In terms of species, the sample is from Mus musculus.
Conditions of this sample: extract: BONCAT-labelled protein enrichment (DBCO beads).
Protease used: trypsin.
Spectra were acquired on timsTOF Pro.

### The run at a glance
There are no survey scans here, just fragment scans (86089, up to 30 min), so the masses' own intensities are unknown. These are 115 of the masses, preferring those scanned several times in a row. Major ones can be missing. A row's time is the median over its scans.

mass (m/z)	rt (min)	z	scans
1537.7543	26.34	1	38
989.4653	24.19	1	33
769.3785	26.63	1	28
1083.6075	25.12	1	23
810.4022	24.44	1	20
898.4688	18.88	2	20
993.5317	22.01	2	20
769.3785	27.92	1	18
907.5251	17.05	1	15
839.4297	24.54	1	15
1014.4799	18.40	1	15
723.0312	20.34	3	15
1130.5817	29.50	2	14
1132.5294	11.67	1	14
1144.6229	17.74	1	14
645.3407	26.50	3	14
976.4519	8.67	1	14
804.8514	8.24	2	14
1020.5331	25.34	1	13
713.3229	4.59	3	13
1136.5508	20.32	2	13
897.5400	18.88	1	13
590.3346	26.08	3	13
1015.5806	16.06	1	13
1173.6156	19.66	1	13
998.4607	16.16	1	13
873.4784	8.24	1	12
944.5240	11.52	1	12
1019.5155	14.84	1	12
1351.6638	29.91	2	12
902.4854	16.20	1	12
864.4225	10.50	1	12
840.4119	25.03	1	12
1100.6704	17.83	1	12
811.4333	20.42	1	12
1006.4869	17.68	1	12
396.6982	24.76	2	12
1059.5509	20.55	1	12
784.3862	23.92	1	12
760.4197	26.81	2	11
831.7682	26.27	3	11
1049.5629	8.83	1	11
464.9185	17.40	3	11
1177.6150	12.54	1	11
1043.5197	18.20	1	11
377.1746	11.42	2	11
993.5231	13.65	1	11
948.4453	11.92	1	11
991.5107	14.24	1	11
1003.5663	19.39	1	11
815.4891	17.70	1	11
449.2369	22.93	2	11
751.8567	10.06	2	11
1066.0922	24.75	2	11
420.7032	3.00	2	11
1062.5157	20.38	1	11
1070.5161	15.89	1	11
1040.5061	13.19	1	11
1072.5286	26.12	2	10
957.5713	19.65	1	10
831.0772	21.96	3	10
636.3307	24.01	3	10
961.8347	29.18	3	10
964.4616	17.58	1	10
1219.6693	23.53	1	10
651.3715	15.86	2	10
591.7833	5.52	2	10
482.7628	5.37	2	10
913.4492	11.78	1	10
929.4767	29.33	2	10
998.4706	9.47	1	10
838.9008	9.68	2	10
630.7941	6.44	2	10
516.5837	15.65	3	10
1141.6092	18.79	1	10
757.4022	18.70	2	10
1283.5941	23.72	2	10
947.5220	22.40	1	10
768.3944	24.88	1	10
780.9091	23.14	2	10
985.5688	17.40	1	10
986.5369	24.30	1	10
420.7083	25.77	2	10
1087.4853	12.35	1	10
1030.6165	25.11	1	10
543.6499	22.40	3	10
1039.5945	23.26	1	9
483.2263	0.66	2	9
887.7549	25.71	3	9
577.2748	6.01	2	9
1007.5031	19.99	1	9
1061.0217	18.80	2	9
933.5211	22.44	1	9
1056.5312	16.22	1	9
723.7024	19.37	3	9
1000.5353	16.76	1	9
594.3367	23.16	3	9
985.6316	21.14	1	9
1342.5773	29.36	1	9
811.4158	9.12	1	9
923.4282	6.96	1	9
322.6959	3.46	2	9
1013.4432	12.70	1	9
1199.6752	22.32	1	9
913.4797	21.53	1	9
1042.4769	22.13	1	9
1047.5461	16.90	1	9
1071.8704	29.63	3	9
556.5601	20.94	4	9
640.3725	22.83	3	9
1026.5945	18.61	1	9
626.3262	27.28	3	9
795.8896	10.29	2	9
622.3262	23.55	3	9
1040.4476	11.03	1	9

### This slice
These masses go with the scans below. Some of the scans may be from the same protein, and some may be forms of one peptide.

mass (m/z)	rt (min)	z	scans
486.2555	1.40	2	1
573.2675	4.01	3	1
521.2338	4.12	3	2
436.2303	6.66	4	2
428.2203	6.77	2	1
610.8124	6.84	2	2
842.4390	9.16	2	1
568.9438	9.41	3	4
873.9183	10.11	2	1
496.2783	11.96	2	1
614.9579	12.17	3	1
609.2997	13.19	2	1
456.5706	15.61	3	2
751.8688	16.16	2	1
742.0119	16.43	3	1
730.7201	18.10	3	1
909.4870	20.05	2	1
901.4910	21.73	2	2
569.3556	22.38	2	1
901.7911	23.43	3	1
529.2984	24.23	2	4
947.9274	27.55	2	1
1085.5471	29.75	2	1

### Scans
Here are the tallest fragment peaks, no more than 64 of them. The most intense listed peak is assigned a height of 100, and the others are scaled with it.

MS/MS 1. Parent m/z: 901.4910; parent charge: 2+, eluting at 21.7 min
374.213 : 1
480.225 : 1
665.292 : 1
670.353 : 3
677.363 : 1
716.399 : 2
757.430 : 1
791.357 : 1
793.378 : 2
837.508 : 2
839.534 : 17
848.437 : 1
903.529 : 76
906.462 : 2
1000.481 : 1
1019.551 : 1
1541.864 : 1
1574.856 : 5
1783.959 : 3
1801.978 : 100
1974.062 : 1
Proposed peptide: LNSGLGQLILKEEMEK
How sure: 90%
From: Actin-binding LIM protein 1 (Ablim1, Q8K4G5)
Peak identities:
m/z 1801.98: p+
m/z 1574.86: y14+
m/z 670.35: b7+
m/z 793.38: y6+
m/z 906.46: y7+
m/z 1019.55: y8+
m/z 665.29: y5+

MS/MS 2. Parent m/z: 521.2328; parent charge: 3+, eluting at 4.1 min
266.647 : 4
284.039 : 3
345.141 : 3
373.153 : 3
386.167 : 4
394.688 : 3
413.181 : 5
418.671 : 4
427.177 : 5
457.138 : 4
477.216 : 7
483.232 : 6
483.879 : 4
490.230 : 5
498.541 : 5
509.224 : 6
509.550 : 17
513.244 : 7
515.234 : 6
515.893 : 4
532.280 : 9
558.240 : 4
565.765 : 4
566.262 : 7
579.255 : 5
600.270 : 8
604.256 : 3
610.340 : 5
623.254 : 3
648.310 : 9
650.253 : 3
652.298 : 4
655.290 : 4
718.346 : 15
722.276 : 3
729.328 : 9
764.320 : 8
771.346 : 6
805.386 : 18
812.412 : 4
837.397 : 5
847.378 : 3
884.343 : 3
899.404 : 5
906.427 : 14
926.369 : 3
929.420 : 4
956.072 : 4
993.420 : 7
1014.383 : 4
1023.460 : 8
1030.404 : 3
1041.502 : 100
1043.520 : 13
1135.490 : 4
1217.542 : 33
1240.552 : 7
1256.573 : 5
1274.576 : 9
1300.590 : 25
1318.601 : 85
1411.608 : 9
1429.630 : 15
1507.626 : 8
Proposed peptide: DQTSSHTSADDKNR
How sure: 99%
From: Cytokine-like nuclear factor N-PAC (Glyr1, Q922P9)
Peak identities:
m/z 1318.60: y12+
m/z 1217.54: y11+
m/z 1300.59: y12-H2O+
m/z 805.39: y7+
m/z 1429.63: y13-NH3+
m/z 718.35: y6+
m/z 906.43: y8+
m/z 532.28: y4+
m/z 600.27: y11-H2O++
m/z 513.24: y9-H2O++
m/z 515.23: p-H2O+++
m/z 413.18: internal-TSSH
m/z 266.65: y4++
m/z 565.77: y10++
m/z 345.14: b3+
m/z 394.69: y7-NH3++
m/z 1030.40: b10+

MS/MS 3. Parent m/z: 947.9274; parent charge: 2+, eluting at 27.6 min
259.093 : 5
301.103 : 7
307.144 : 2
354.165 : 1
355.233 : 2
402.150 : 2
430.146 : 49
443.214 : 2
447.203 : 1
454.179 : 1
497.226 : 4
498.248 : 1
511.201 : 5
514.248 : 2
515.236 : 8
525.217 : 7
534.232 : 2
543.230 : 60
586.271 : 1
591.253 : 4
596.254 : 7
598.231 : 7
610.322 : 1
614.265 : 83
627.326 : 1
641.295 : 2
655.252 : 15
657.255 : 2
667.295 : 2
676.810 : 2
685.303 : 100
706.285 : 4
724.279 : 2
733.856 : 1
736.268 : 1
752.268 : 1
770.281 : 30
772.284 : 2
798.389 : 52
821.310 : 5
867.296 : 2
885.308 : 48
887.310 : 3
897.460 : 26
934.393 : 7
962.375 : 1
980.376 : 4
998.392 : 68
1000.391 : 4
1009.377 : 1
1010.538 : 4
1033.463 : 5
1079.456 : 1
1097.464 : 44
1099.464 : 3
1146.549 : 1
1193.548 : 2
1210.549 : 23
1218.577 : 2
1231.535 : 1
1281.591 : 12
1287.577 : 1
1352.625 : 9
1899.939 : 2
Proposed peptide: unknown

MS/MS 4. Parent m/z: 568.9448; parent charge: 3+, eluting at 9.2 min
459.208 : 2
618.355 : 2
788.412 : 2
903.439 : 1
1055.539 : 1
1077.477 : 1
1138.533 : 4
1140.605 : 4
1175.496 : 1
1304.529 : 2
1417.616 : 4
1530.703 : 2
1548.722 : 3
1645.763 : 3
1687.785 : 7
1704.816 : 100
Proposed peptide: RSSGREEDEEELLR
How sure: 90%
From: Actin-binding LIM protein 1 (Ablim1, Q8K4G5)
Peak identities:
m/z 1704.82: p+
m/z 1417.62: b12+
m/z 1548.72: y13+
m/z 1530.70: b13+
m/z 1304.53: b11+
m/z 459.21: b8++
m/z 788.41: y6+
m/z 1175.50: b10+
m/z 903.44: y7+

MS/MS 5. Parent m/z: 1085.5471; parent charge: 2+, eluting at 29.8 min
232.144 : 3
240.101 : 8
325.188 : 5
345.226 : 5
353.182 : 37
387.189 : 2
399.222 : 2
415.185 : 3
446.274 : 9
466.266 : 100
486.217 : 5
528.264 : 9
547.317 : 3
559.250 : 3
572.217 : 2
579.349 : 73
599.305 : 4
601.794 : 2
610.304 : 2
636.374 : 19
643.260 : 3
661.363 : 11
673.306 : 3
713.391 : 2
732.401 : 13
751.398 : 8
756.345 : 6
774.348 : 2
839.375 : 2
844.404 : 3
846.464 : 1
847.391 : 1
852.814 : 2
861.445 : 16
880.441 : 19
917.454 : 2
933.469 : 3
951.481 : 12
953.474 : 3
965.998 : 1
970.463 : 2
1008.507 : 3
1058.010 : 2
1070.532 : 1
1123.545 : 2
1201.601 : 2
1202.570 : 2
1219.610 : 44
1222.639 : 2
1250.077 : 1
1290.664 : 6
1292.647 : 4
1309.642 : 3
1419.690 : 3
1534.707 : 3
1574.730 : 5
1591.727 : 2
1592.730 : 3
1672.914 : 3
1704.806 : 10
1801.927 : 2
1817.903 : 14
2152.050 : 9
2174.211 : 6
Proposed peptide: [+27.9949]-PGGLLLGDEAPNFEANTTIGR
How sure: 90%
From: Peroxiredoxin-6 (Prdx6, O08709)
Peak identities:
m/z 466.27: b5+
m/z 579.35: b6+
m/z 1219.61: y11+
m/z 353.18: b4+
m/z 880.44: b9+
m/z 636.37: b7+
m/z 861.45: y8+
m/z 1817.90: y17+
m/z 732.40: y7+
m/z 951.48: b10+
m/z 661.36: y6+
m/z 1704.81: y16+
m/z 446.27: y4+
m/z 240.10: b3+
m/z 751.40: b8+
m/z 1290.66: y12+
m/z 345.23: y3+
m/z 325.19: a4+
m/z 1574.73: y15-NH3+
m/z 547.32: y5+
m/z 1309.64: b13+
m/z 933.47: b10-H2O+
m/z 844.40: y8-NH3+
m/z 1419.69: y13+
m/z 1534.71: y14+
m/z 559.25: internal-PNFEA
m/z 1008.51: y9+
m/z 1592.73: y15+ iso1
m/z 415.19: internal-LGDE
m/z 232.14: y2+
m/z 399.22: internal-LLGD
m/z 1202.57: y11-NH3+
m/z 1591.73: y15+
m/z 601.79: y11-NH3++
m/z 610.30: y11++
m/z 1201.60: y11-H2O+
m/z 966.00: y18++

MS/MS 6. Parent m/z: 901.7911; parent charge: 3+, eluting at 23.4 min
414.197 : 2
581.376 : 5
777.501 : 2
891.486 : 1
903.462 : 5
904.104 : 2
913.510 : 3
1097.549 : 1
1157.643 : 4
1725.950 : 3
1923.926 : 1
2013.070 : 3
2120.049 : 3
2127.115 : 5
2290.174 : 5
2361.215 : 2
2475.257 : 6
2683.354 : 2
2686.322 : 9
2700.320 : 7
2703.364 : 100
Proposed peptide: DINAYNGETPTEKLPFPIIDDKGR
How sure: 90%
From: Peroxiredoxin-6 (Prdx6, O08709)
Peak identities:
m/z 2703.36: p+
m/z 2475.26: y22+
m/z 2290.17: y20+
m/z 2127.12: y19+
m/z 1157.64: y10+
m/z 1725.95: y15+
m/z 2013.07: y18+
m/z 913.51: y8+
m/z 414.20: b4+
m/z 2361.22: y21+
Apparently also in the isolation window: IAEELPKEPQGIIAC[+57.0215]C[+57.0215]NPVPPLVR/3 at m/z 900.81, with y5+ 581.38, y7+ 777.50, b17+ 1923.93, b19+ 2120.05

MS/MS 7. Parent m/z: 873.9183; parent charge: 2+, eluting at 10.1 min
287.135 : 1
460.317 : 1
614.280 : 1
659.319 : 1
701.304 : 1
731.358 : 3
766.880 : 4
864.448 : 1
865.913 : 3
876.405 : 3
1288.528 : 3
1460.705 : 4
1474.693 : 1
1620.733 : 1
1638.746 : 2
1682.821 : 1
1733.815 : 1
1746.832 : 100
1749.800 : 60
Proposed peptide: SQAPC[+57.0215]ANKDEADLISK
How sure: 60%
From: Transmembrane protein 209 (Tmem209, Q8BRG8), if the peptide is right
Peak identities:
m/z 1746.83: p+
m/z 1460.71: y13+
m/z 287.14: b3+
m/z 460.32: y4+

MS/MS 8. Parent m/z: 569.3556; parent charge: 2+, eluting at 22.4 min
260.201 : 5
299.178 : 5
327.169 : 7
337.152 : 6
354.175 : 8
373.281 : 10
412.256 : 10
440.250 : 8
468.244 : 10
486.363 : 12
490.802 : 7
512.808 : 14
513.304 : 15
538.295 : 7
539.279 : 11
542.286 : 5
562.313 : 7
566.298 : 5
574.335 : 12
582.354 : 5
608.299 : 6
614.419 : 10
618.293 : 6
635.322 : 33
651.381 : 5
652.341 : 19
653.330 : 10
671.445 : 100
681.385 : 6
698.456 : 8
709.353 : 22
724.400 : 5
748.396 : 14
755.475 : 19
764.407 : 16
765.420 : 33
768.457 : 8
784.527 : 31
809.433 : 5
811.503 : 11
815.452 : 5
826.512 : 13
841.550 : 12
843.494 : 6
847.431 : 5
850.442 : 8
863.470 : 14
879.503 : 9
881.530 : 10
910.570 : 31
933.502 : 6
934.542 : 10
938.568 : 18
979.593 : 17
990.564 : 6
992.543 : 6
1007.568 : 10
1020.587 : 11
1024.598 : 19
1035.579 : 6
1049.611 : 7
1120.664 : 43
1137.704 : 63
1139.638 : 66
Proposed peptide: LNS[-18.0106]GLGQLILK
How sure: 90%
From: Actin-binding LIM protein 1 (Ablim1, Q8K4G5)
Peak identities:
m/z 671.45: y6+
m/z 765.42: b8+
m/z 635.32: b7-NH3+
m/z 784.53: y7+
m/z 910.57: y9+
m/z 1024.60: y10+
m/z 652.34: b7+
m/z 512.81: y10++
m/z 748.40: b8-NH3+
m/z 841.55: y8+
m/z 486.36: y4+
m/z 373.28: y3+
m/z 412.26: internal-LGQL
m/z 614.42: y5+
m/z 354.18: b4+
m/z 337.15: b4-NH3+
m/z 260.20: y2+

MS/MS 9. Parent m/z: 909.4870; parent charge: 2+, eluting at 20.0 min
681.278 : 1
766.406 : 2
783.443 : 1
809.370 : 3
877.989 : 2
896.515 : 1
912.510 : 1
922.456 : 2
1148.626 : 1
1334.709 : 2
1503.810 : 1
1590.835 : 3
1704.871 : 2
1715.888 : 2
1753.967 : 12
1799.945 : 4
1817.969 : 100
Compared with scan 1, this peptide measures about 15.99 Da heavier. Shifted by that mass: scan 1's y5+ to 681.28, y6+ to 809.37, y7+ to 922.46, y14+ to 1590.84.
Proposed peptide: LNSGLGQLILKEEM[+15.9949]EK
How sure: 90%
From: Actin-binding LIM protein 1 (Ablim1, Q8K4G5)
Peak identities:
m/z 1817.97: p+
m/z 1590.84: y14+
m/z 809.37: y6+
m/z 1704.87: y15+
m/z 922.46: y7+
m/z 766.41: b8-NH3+
m/z 1503.81: y13+
m/z 783.44: b8+
m/z 681.28: y5+
m/z 1148.63: y9+
m/z 896.52: b9+

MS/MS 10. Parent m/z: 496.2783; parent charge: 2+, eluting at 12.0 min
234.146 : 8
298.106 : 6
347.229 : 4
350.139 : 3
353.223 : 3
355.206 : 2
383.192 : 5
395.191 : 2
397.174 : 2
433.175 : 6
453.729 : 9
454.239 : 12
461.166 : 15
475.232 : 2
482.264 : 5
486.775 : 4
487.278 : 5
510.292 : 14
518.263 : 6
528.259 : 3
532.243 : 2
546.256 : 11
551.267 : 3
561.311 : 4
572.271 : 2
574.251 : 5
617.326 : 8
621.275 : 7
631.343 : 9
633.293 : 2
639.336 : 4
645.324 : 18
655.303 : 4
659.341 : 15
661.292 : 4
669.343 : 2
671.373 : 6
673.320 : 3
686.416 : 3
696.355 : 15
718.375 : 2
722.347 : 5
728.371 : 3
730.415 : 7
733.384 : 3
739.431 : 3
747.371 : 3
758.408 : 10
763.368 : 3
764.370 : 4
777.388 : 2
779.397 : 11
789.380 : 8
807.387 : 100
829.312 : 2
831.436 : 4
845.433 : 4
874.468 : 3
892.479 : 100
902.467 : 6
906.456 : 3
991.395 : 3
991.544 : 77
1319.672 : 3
Proposed peptide: VLT[-18.0106]GEYISK
How sure: 90%
From: Actin-binding LIM protein 1 (Ablim1, Q8K4G5)
Peak identities:
m/z 892.48: y8+
m/z 991.54: p+
m/z 645.32: b6+
m/z 696.36: y6+
m/z 510.29: y4+
m/z 779.40: y7+
m/z 758.41: b7+
m/z 234.15: y2+
m/z 617.33: a6+
m/z 730.42: a7+
m/z 433.18: internal-T[-18.0106]GEY
m/z 482.26: b5+
m/z 487.28: p-H2O++
m/z 383.19: internal-LT[-18.0106]GE
m/z 347.23: y3+
m/z 639.34: y5+
m/z 845.43: b8+
m/z 353.22: b4+
m/z 874.47: y8-H2O+

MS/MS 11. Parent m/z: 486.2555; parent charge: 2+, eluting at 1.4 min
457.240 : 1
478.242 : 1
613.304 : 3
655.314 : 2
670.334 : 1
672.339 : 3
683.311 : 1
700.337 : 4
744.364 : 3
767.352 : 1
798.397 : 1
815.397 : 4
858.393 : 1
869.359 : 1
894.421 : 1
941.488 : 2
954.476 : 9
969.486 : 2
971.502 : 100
Proposed peptide: RAQEQSPR
How sure: 90%
From: Cytokine-like nuclear factor N-PAC (Glyr1, Q922P9)
Peak identities:
m/z 971.50: p+
m/z 815.40: y7+
m/z 700.34: b6+
m/z 672.34: a6+
m/z 744.36: y6+
m/z 613.30: b5+
m/z 683.31: b6-NH3+

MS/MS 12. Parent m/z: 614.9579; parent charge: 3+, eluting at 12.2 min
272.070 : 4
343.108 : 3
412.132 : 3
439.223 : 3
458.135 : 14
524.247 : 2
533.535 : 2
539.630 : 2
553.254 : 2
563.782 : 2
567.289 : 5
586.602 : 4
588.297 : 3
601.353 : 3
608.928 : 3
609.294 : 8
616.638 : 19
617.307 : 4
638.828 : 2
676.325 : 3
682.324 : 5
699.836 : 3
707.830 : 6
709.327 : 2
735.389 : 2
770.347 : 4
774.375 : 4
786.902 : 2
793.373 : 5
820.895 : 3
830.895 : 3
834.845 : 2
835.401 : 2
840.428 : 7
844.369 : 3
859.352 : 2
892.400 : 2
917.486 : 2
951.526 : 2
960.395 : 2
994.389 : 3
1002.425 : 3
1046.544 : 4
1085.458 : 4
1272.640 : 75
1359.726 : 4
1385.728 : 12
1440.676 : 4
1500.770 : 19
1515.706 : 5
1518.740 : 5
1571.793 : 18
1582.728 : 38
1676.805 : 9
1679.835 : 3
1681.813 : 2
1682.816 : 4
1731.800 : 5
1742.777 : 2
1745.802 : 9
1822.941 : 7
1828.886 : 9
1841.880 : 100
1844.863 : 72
Proposed peptide: [-17.0265]-QC[+57.0215]ADLPEEDEELRKK
How sure: 99%
From: Vacuolar protein sorting-associated protein 18 homolog (Vps18, Q8R307)
Peak identities:
m/z 1272.64: y10+
m/z 1500.77: y12+
m/z 1571.79: y13+
m/z 458.14: b4+
m/z 1385.73: y11+
m/z 1731.80: y14+
m/z 272.07: b2+
m/z 1046.54: y8+
m/z 343.11: b3+
m/z 588.30: y9++

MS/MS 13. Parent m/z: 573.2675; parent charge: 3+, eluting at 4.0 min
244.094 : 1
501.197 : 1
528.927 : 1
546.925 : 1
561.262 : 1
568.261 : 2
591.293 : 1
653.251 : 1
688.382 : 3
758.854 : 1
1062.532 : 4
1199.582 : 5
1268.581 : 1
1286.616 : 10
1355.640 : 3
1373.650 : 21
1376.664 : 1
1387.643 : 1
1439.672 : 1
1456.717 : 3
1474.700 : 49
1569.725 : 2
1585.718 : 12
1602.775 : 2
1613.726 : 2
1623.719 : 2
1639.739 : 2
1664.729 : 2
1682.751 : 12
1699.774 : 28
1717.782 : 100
Against scan 2, the neutral mass is about 156.10 Da heavier. Moved by the same mass: that scan's y4+ to 688.38 (y5+ here), y8+ to 1062.53 (y9+ here), y11+ to 1373.65 (y12+ here), y12+ to 1474.70 (y13+ here).
Proposed peptide: DQTSSHTSADDKNRR
How sure: 99%
From: Cytokine-like nuclear factor N-PAC (Glyr1, Q922P9)
Peak identities:
m/z 1717.78: p+
m/z 1474.70: y13+
m/z 1373.65: y12+
m/z 1585.72: y14-NH3+
m/z 1286.62: y11+
m/z 1199.58: y10+
m/z 1062.53: y9+
m/z 688.38: y5+
m/z 1456.72: y13-H2O+
m/z 1355.64: y12-H2O+
m/z 1602.78: y14+
m/z 501.20: b5-H2O+
m/z 591.29: y10-H2O++
m/z 244.09: b2+

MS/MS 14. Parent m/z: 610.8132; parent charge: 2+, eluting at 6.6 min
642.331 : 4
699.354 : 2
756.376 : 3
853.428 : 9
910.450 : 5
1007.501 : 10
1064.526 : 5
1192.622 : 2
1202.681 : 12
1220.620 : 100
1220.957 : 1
Proposed peptide: [+27.9949]-KGPGPGGPGGAGGAR
How sure: 90%
From: Neurogranin (Nrgn, P60761)
Peak identities:
m/z 1220.62: p+
m/z 1007.50: y13+
m/z 853.43: y11+
m/z 1064.53: y14+
m/z 910.45: y12+
m/z 642.33: y8+
m/z 756.38: y10+
m/z 699.35: y9+

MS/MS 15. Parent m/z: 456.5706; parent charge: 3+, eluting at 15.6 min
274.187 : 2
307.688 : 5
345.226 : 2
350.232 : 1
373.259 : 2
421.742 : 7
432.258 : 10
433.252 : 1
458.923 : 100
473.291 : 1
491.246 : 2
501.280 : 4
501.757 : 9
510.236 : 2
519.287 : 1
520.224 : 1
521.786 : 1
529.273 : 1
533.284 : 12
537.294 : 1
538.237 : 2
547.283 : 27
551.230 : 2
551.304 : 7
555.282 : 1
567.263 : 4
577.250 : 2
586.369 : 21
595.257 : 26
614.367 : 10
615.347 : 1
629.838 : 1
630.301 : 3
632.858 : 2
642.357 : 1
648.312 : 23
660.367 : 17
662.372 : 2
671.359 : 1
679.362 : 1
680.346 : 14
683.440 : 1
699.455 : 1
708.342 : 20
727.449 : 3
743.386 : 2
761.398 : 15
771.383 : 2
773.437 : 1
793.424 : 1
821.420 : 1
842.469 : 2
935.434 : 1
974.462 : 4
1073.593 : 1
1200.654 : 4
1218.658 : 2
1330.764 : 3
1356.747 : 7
Proposed peptide: MAQYLTDILGDK
How sure: 80%
From: 1-phosphatidylinositol 4,5-bisphosphate phosphodiesterase eta-2 (Plch2, A2AP18), if the peptide is right
Peak identities:
m/z 708.34: b6+
m/z 660.37: y6+
m/z 761.40: y7+
m/z 680.35: a6+
m/z 1218.66: y11-H2O+
m/z 743.39: y7-H2O+
m/z 642.36: y6-H2O+
m/z 519.29: y9++

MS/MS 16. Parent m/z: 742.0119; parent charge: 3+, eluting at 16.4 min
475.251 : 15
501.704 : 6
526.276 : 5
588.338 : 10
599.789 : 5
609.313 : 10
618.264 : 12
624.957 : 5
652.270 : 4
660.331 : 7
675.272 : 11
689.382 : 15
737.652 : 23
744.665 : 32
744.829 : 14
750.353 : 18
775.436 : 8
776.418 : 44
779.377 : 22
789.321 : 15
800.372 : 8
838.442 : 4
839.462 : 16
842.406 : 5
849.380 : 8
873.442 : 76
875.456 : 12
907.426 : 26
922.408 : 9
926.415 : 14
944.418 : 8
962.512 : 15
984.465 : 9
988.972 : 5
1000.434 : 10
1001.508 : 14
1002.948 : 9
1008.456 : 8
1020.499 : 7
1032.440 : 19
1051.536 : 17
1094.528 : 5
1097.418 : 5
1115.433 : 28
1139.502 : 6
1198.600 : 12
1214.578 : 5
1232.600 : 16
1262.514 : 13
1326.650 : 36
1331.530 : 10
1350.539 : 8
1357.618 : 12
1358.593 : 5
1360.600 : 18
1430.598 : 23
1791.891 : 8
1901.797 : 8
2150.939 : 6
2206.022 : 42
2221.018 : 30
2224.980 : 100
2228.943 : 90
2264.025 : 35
Proposed peptide: IRDC[+57.0215]EDPNDFSVSTLSPSGK
How sure: 90%
From: 1-phosphatidylinositol 4,5-bisphosphate phosphodiesterase eta-2 (Plch2, A2AP18)
Peak identities:
m/z 776.42: y8+
m/z 1115.43: b9+
m/z 1430.60: b12-H2O+
m/z 689.38: y7+
m/z 789.32: b6+
m/z 475.25: y5+
m/z 962.51: y10+
m/z 1262.51: b10+
m/z 675.27: b11++
m/z 588.34: y6+
m/z 1000.43: b8+
m/z 1331.53: b11-H2O+
m/z 1097.42: b9-H2O+

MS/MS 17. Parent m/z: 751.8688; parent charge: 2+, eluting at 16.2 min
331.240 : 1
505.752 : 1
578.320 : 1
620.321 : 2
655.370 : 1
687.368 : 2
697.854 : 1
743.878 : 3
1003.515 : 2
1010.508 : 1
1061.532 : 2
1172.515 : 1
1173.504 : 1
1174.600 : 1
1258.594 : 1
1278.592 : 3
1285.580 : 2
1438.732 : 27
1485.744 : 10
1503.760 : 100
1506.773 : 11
Proposed peptide: TYLDM[+15.9949]NRFDLAK
How sure: 90%
From: Vacuolar protein sorting-associated protein 18 homolog (Vps18, Q8R307)
Peak identities:
m/z 1061.53: y9-CH4SO+
m/z 1285.58: b10+
m/z 331.24: y3+
m/z 1172.52: b9+
m/z 1010.51: y8+
m/z 505.75: y8++

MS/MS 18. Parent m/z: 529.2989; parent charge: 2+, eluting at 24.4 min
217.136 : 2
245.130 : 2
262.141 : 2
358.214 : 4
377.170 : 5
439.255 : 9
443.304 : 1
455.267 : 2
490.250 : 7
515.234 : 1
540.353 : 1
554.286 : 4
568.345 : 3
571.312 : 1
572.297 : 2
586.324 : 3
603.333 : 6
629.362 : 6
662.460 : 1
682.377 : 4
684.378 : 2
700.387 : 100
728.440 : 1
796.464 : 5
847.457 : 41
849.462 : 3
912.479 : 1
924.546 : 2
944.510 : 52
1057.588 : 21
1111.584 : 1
Proposed peptide: LPFPIIDDK
How sure: 99%
From: Peroxiredoxin-6 (Prdx6, O08709)
Peak identities:
m/z 700.39: y6+
m/z 944.51: y8+
m/z 847.46: y7+
m/z 1057.59: p+
m/z 439.26: internal-PIID
m/z 490.25: y4+
m/z 603.33: y5+
m/z 377.17: y3+
m/z 796.46: b7+
m/z 358.21: b3+
m/z 682.38: y6-H2O+
m/z 554.29: internal-PIIDD
m/z 568.35: b5+
m/z 262.14: y2+
m/z 245.13: internal-PF
m/z 455.27: b4+
m/z 217.14: internal-PF-CO
m/z 540.35: a5+

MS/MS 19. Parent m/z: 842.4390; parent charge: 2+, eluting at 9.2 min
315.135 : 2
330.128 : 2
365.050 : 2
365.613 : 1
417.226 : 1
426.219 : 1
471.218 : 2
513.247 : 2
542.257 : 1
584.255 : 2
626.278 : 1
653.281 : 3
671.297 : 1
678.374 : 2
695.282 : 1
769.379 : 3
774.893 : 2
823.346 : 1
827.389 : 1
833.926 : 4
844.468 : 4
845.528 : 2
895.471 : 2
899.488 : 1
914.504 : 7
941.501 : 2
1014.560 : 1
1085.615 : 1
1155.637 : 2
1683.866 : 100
Proposed peptide: EAEAGAAAVGPSREQLK
How sure: 90%
From: Vacuolar protein sorting-associated protein 18 homolog (Vps18, Q8R307)
Peak identities:
m/z 1683.87: p+
m/z 914.50: y8+
m/z 833.93: p-NH3++
m/z 769.38: b16++
m/z 653.28: b8-H2O+
m/z 1155.64: y11+
m/z 330.13: b3+
m/z 671.30: b8+
m/z 827.39: b10+

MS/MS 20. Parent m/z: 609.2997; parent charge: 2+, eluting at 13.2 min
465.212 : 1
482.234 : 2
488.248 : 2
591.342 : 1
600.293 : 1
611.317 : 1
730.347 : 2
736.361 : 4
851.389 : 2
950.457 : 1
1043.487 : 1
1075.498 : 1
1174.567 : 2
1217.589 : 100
Proposed peptide: [-17.0265]-QRVDFTPSER
How sure: 90%
From: Vacuolar protein sorting-associated protein 18 homolog (Vps18, Q8R307)
Peak identities:
m/z 1217.59: p+
m/z 736.36: y6+
m/z 482.23: b4+
m/z 730.35: b6+
m/z 488.25: y4+
m/z 851.39: y7+
m/z 1043.49: b9+
m/z 600.29: p-H2O++
m/z 950.46: y8+
m/z 465.21: b4-NH3+

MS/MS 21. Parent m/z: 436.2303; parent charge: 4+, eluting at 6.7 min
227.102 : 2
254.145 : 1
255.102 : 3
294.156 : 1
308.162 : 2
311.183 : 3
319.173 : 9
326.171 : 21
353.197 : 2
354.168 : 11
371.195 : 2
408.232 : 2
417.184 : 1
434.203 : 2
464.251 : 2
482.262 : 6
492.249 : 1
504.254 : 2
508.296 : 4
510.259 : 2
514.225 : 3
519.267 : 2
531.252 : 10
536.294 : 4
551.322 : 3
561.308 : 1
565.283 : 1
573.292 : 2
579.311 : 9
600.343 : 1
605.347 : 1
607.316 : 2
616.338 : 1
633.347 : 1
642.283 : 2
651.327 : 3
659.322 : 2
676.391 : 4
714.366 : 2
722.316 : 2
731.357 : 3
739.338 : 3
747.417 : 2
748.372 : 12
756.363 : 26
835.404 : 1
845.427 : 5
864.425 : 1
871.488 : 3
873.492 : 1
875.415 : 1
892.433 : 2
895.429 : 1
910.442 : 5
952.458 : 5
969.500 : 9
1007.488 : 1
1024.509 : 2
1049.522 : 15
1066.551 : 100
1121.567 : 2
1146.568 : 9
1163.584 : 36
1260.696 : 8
Proposed peptide: unknown

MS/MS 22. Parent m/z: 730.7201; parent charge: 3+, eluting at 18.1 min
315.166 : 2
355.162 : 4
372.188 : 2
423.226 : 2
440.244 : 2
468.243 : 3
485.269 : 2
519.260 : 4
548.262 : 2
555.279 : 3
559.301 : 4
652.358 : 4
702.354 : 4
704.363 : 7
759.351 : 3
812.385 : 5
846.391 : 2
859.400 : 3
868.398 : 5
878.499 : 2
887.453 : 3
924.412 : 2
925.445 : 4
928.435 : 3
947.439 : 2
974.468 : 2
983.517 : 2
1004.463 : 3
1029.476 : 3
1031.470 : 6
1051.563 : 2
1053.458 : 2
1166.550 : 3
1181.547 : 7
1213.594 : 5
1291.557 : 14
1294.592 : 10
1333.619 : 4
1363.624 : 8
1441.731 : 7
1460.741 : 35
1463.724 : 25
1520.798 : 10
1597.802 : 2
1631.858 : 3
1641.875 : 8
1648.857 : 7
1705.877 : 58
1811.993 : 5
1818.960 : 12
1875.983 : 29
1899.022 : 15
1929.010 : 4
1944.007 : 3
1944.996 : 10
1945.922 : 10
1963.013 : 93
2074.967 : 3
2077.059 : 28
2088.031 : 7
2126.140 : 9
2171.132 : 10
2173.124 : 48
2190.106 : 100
Compared with scan 9, the neutral mass is about 372.18 Da heavier. Moved by the same mass: scan 9's y5+ to 1053.46 (y8+ here), y6+ to 1181.55 (y9+ here), y9+ to 1520.80 (y12+ here), y13+ to 1875.98 (y16+ here), y14+ to 1963.01 (y17+ here).
Proposed peptide: LNSGLGQLILKEEM[+15.9949]EKESR
How sure: 99%
From: Actin-binding LIM protein 1 (Ablim1, Q8K4G5)
Peak identities:
m/z 1963.01: y17+
m/z 1705.88: y14+
m/z 1875.98: y16+
m/z 2077.06: y18+
m/z 1899.02: y17-CH4SO+
m/z 1818.96: y15+
m/z 1520.80: y12+
m/z 1945.00: y17-H2O+
m/z 1641.88: y14-CH4SO+
m/z 1648.86: y13+
m/z 1181.55: y9+
m/z 704.36: y11++
m/z 1811.99: y16-CH4SO+
m/z 1929.01: b17+
m/z 355.16: b4-NH3+
m/z 468.24: b5-NH3+
m/z 372.19: b4+
m/z 924.41: y7+
m/z 1053.46: y8+
m/z 315.17: b3+
m/z 485.27: b5+

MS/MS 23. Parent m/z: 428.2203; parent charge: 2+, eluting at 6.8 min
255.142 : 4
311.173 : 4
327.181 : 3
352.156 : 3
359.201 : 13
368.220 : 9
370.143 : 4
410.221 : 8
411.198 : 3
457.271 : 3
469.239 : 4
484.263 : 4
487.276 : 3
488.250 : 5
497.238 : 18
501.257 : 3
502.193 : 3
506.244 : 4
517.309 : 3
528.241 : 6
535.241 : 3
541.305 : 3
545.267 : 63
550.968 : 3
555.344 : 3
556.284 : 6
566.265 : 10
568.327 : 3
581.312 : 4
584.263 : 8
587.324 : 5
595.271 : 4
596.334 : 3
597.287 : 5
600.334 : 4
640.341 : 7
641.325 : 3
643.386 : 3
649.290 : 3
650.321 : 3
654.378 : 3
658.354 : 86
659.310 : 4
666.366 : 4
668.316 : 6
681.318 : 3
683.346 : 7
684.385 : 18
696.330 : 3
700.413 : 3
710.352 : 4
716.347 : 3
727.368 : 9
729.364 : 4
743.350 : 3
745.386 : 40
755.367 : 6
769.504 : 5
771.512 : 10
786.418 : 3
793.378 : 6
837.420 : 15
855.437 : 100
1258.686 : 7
Proposed peptide: QS[-18.0106]LGESPR
How sure: 75%
From: Actin-binding LIM protein 1 (Ablim1, Q8K4G5), if the peptide is right
Peak identities:
m/z 658.35: y6+
m/z 545.27: y5+
m/z 497.24: b5+
m/z 359.20: y3+
m/z 566.27: b6-H2O+
m/z 727.37: y7+
m/z 584.26: b6+
m/z 640.34: y6-H2O+
m/z 528.24: y5-NH3+
m/z 488.25: y4+
m/z 255.14: y2-NH3+
m/z 710.35: y7-NH3+
m/z 311.17: b3+
m/z 469.24: a5+
m/z 641.33: y6-NH3+
m/z 681.32: b7+

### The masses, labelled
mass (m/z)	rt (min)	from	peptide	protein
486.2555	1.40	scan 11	RAQEQSPR	Glyr1
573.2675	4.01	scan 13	DQTSSHTSADDKNRR	Glyr1
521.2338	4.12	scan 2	DQTSSHTSADDKNR	Glyr1
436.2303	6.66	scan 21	unassigned	-
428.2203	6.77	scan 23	QS[-18.0106]LGESPR (uncertain)	Ablim1, if the peptide is right
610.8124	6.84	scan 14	[+27.9949]-KGPGPGGPGGAGGAR	Nrgn
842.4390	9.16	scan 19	EAEAGAAAVGPSREQLK	Vps18
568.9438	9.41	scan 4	RSSGREEDEEELLR	Ablim1
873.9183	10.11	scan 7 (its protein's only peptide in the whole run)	SQAPC[+57.0215]ANKDEADLISK (uncertain)	Tmem209, if the peptide is right (rests on one peptide)
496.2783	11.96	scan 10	VLT[-18.0106]GEYISK	Ablim1
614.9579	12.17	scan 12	[-17.0265]-QC[+57.0215]ADLPEEDEELRKK	Vps18
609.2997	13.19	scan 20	[-17.0265]-QRVDFTPSER	Vps18
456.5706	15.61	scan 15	MAQYLTDILGDK (uncertain)	Plch2, if the peptide is right
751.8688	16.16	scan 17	TYLDM[+15.9949]NRFDLAK	Vps18
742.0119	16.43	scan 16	IRDC[+57.0215]EDPNDFSVSTLSPSGK	Plch2
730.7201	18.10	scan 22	LNSGLGQLILKEEM[+15.9949]EKESR	Ablim1
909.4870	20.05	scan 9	LNSGLGQLILKEEM[+15.9949]EK	Ablim1
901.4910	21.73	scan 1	LNSGLGQLILKEEMEK	Ablim1
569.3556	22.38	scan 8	LNS[-18.0106]GLGQLILK	Ablim1
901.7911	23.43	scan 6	DINAYNGETPTEKLPFPIIDDKGR	Prdx6
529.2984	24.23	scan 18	LPFPIIDDK	Prdx6
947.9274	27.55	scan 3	unassigned	-
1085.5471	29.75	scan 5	[+27.9949]-PGGLLLGDEAPNFEANTTIGR	Prdx6

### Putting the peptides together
- Scans 1, 4, 8, 9, 10 and 22: 5 peptides of Actin-binding LIM protein 1 (Ablim1, Q8K4G5). These scans cover residues 259-267, 669-682 and 694-712 of its 861 residues. Scan 23 may belong here too.
- Scans 2, 11 and 13: 3 peptides of Cytokine-like nuclear factor N-PAC (Glyr1, Q922P9). These scans cover residues 97-111 and 161-168 of its 546 residues.
- Scans 5, 6 and 18: 3 peptides of Peroxiredoxin-6 (Prdx6, O08709). These scans cover residues 2-22 and 85-108 of its 224 residues.
- Scans 12, 17, 19 and 20: 4 peptides of Vacuolar protein sorting-associated protein 18 homolog (Vps18, Q8R307). These scans cover residues 47-56, 401-412, 740-754 and 917-933 of its 973 residues.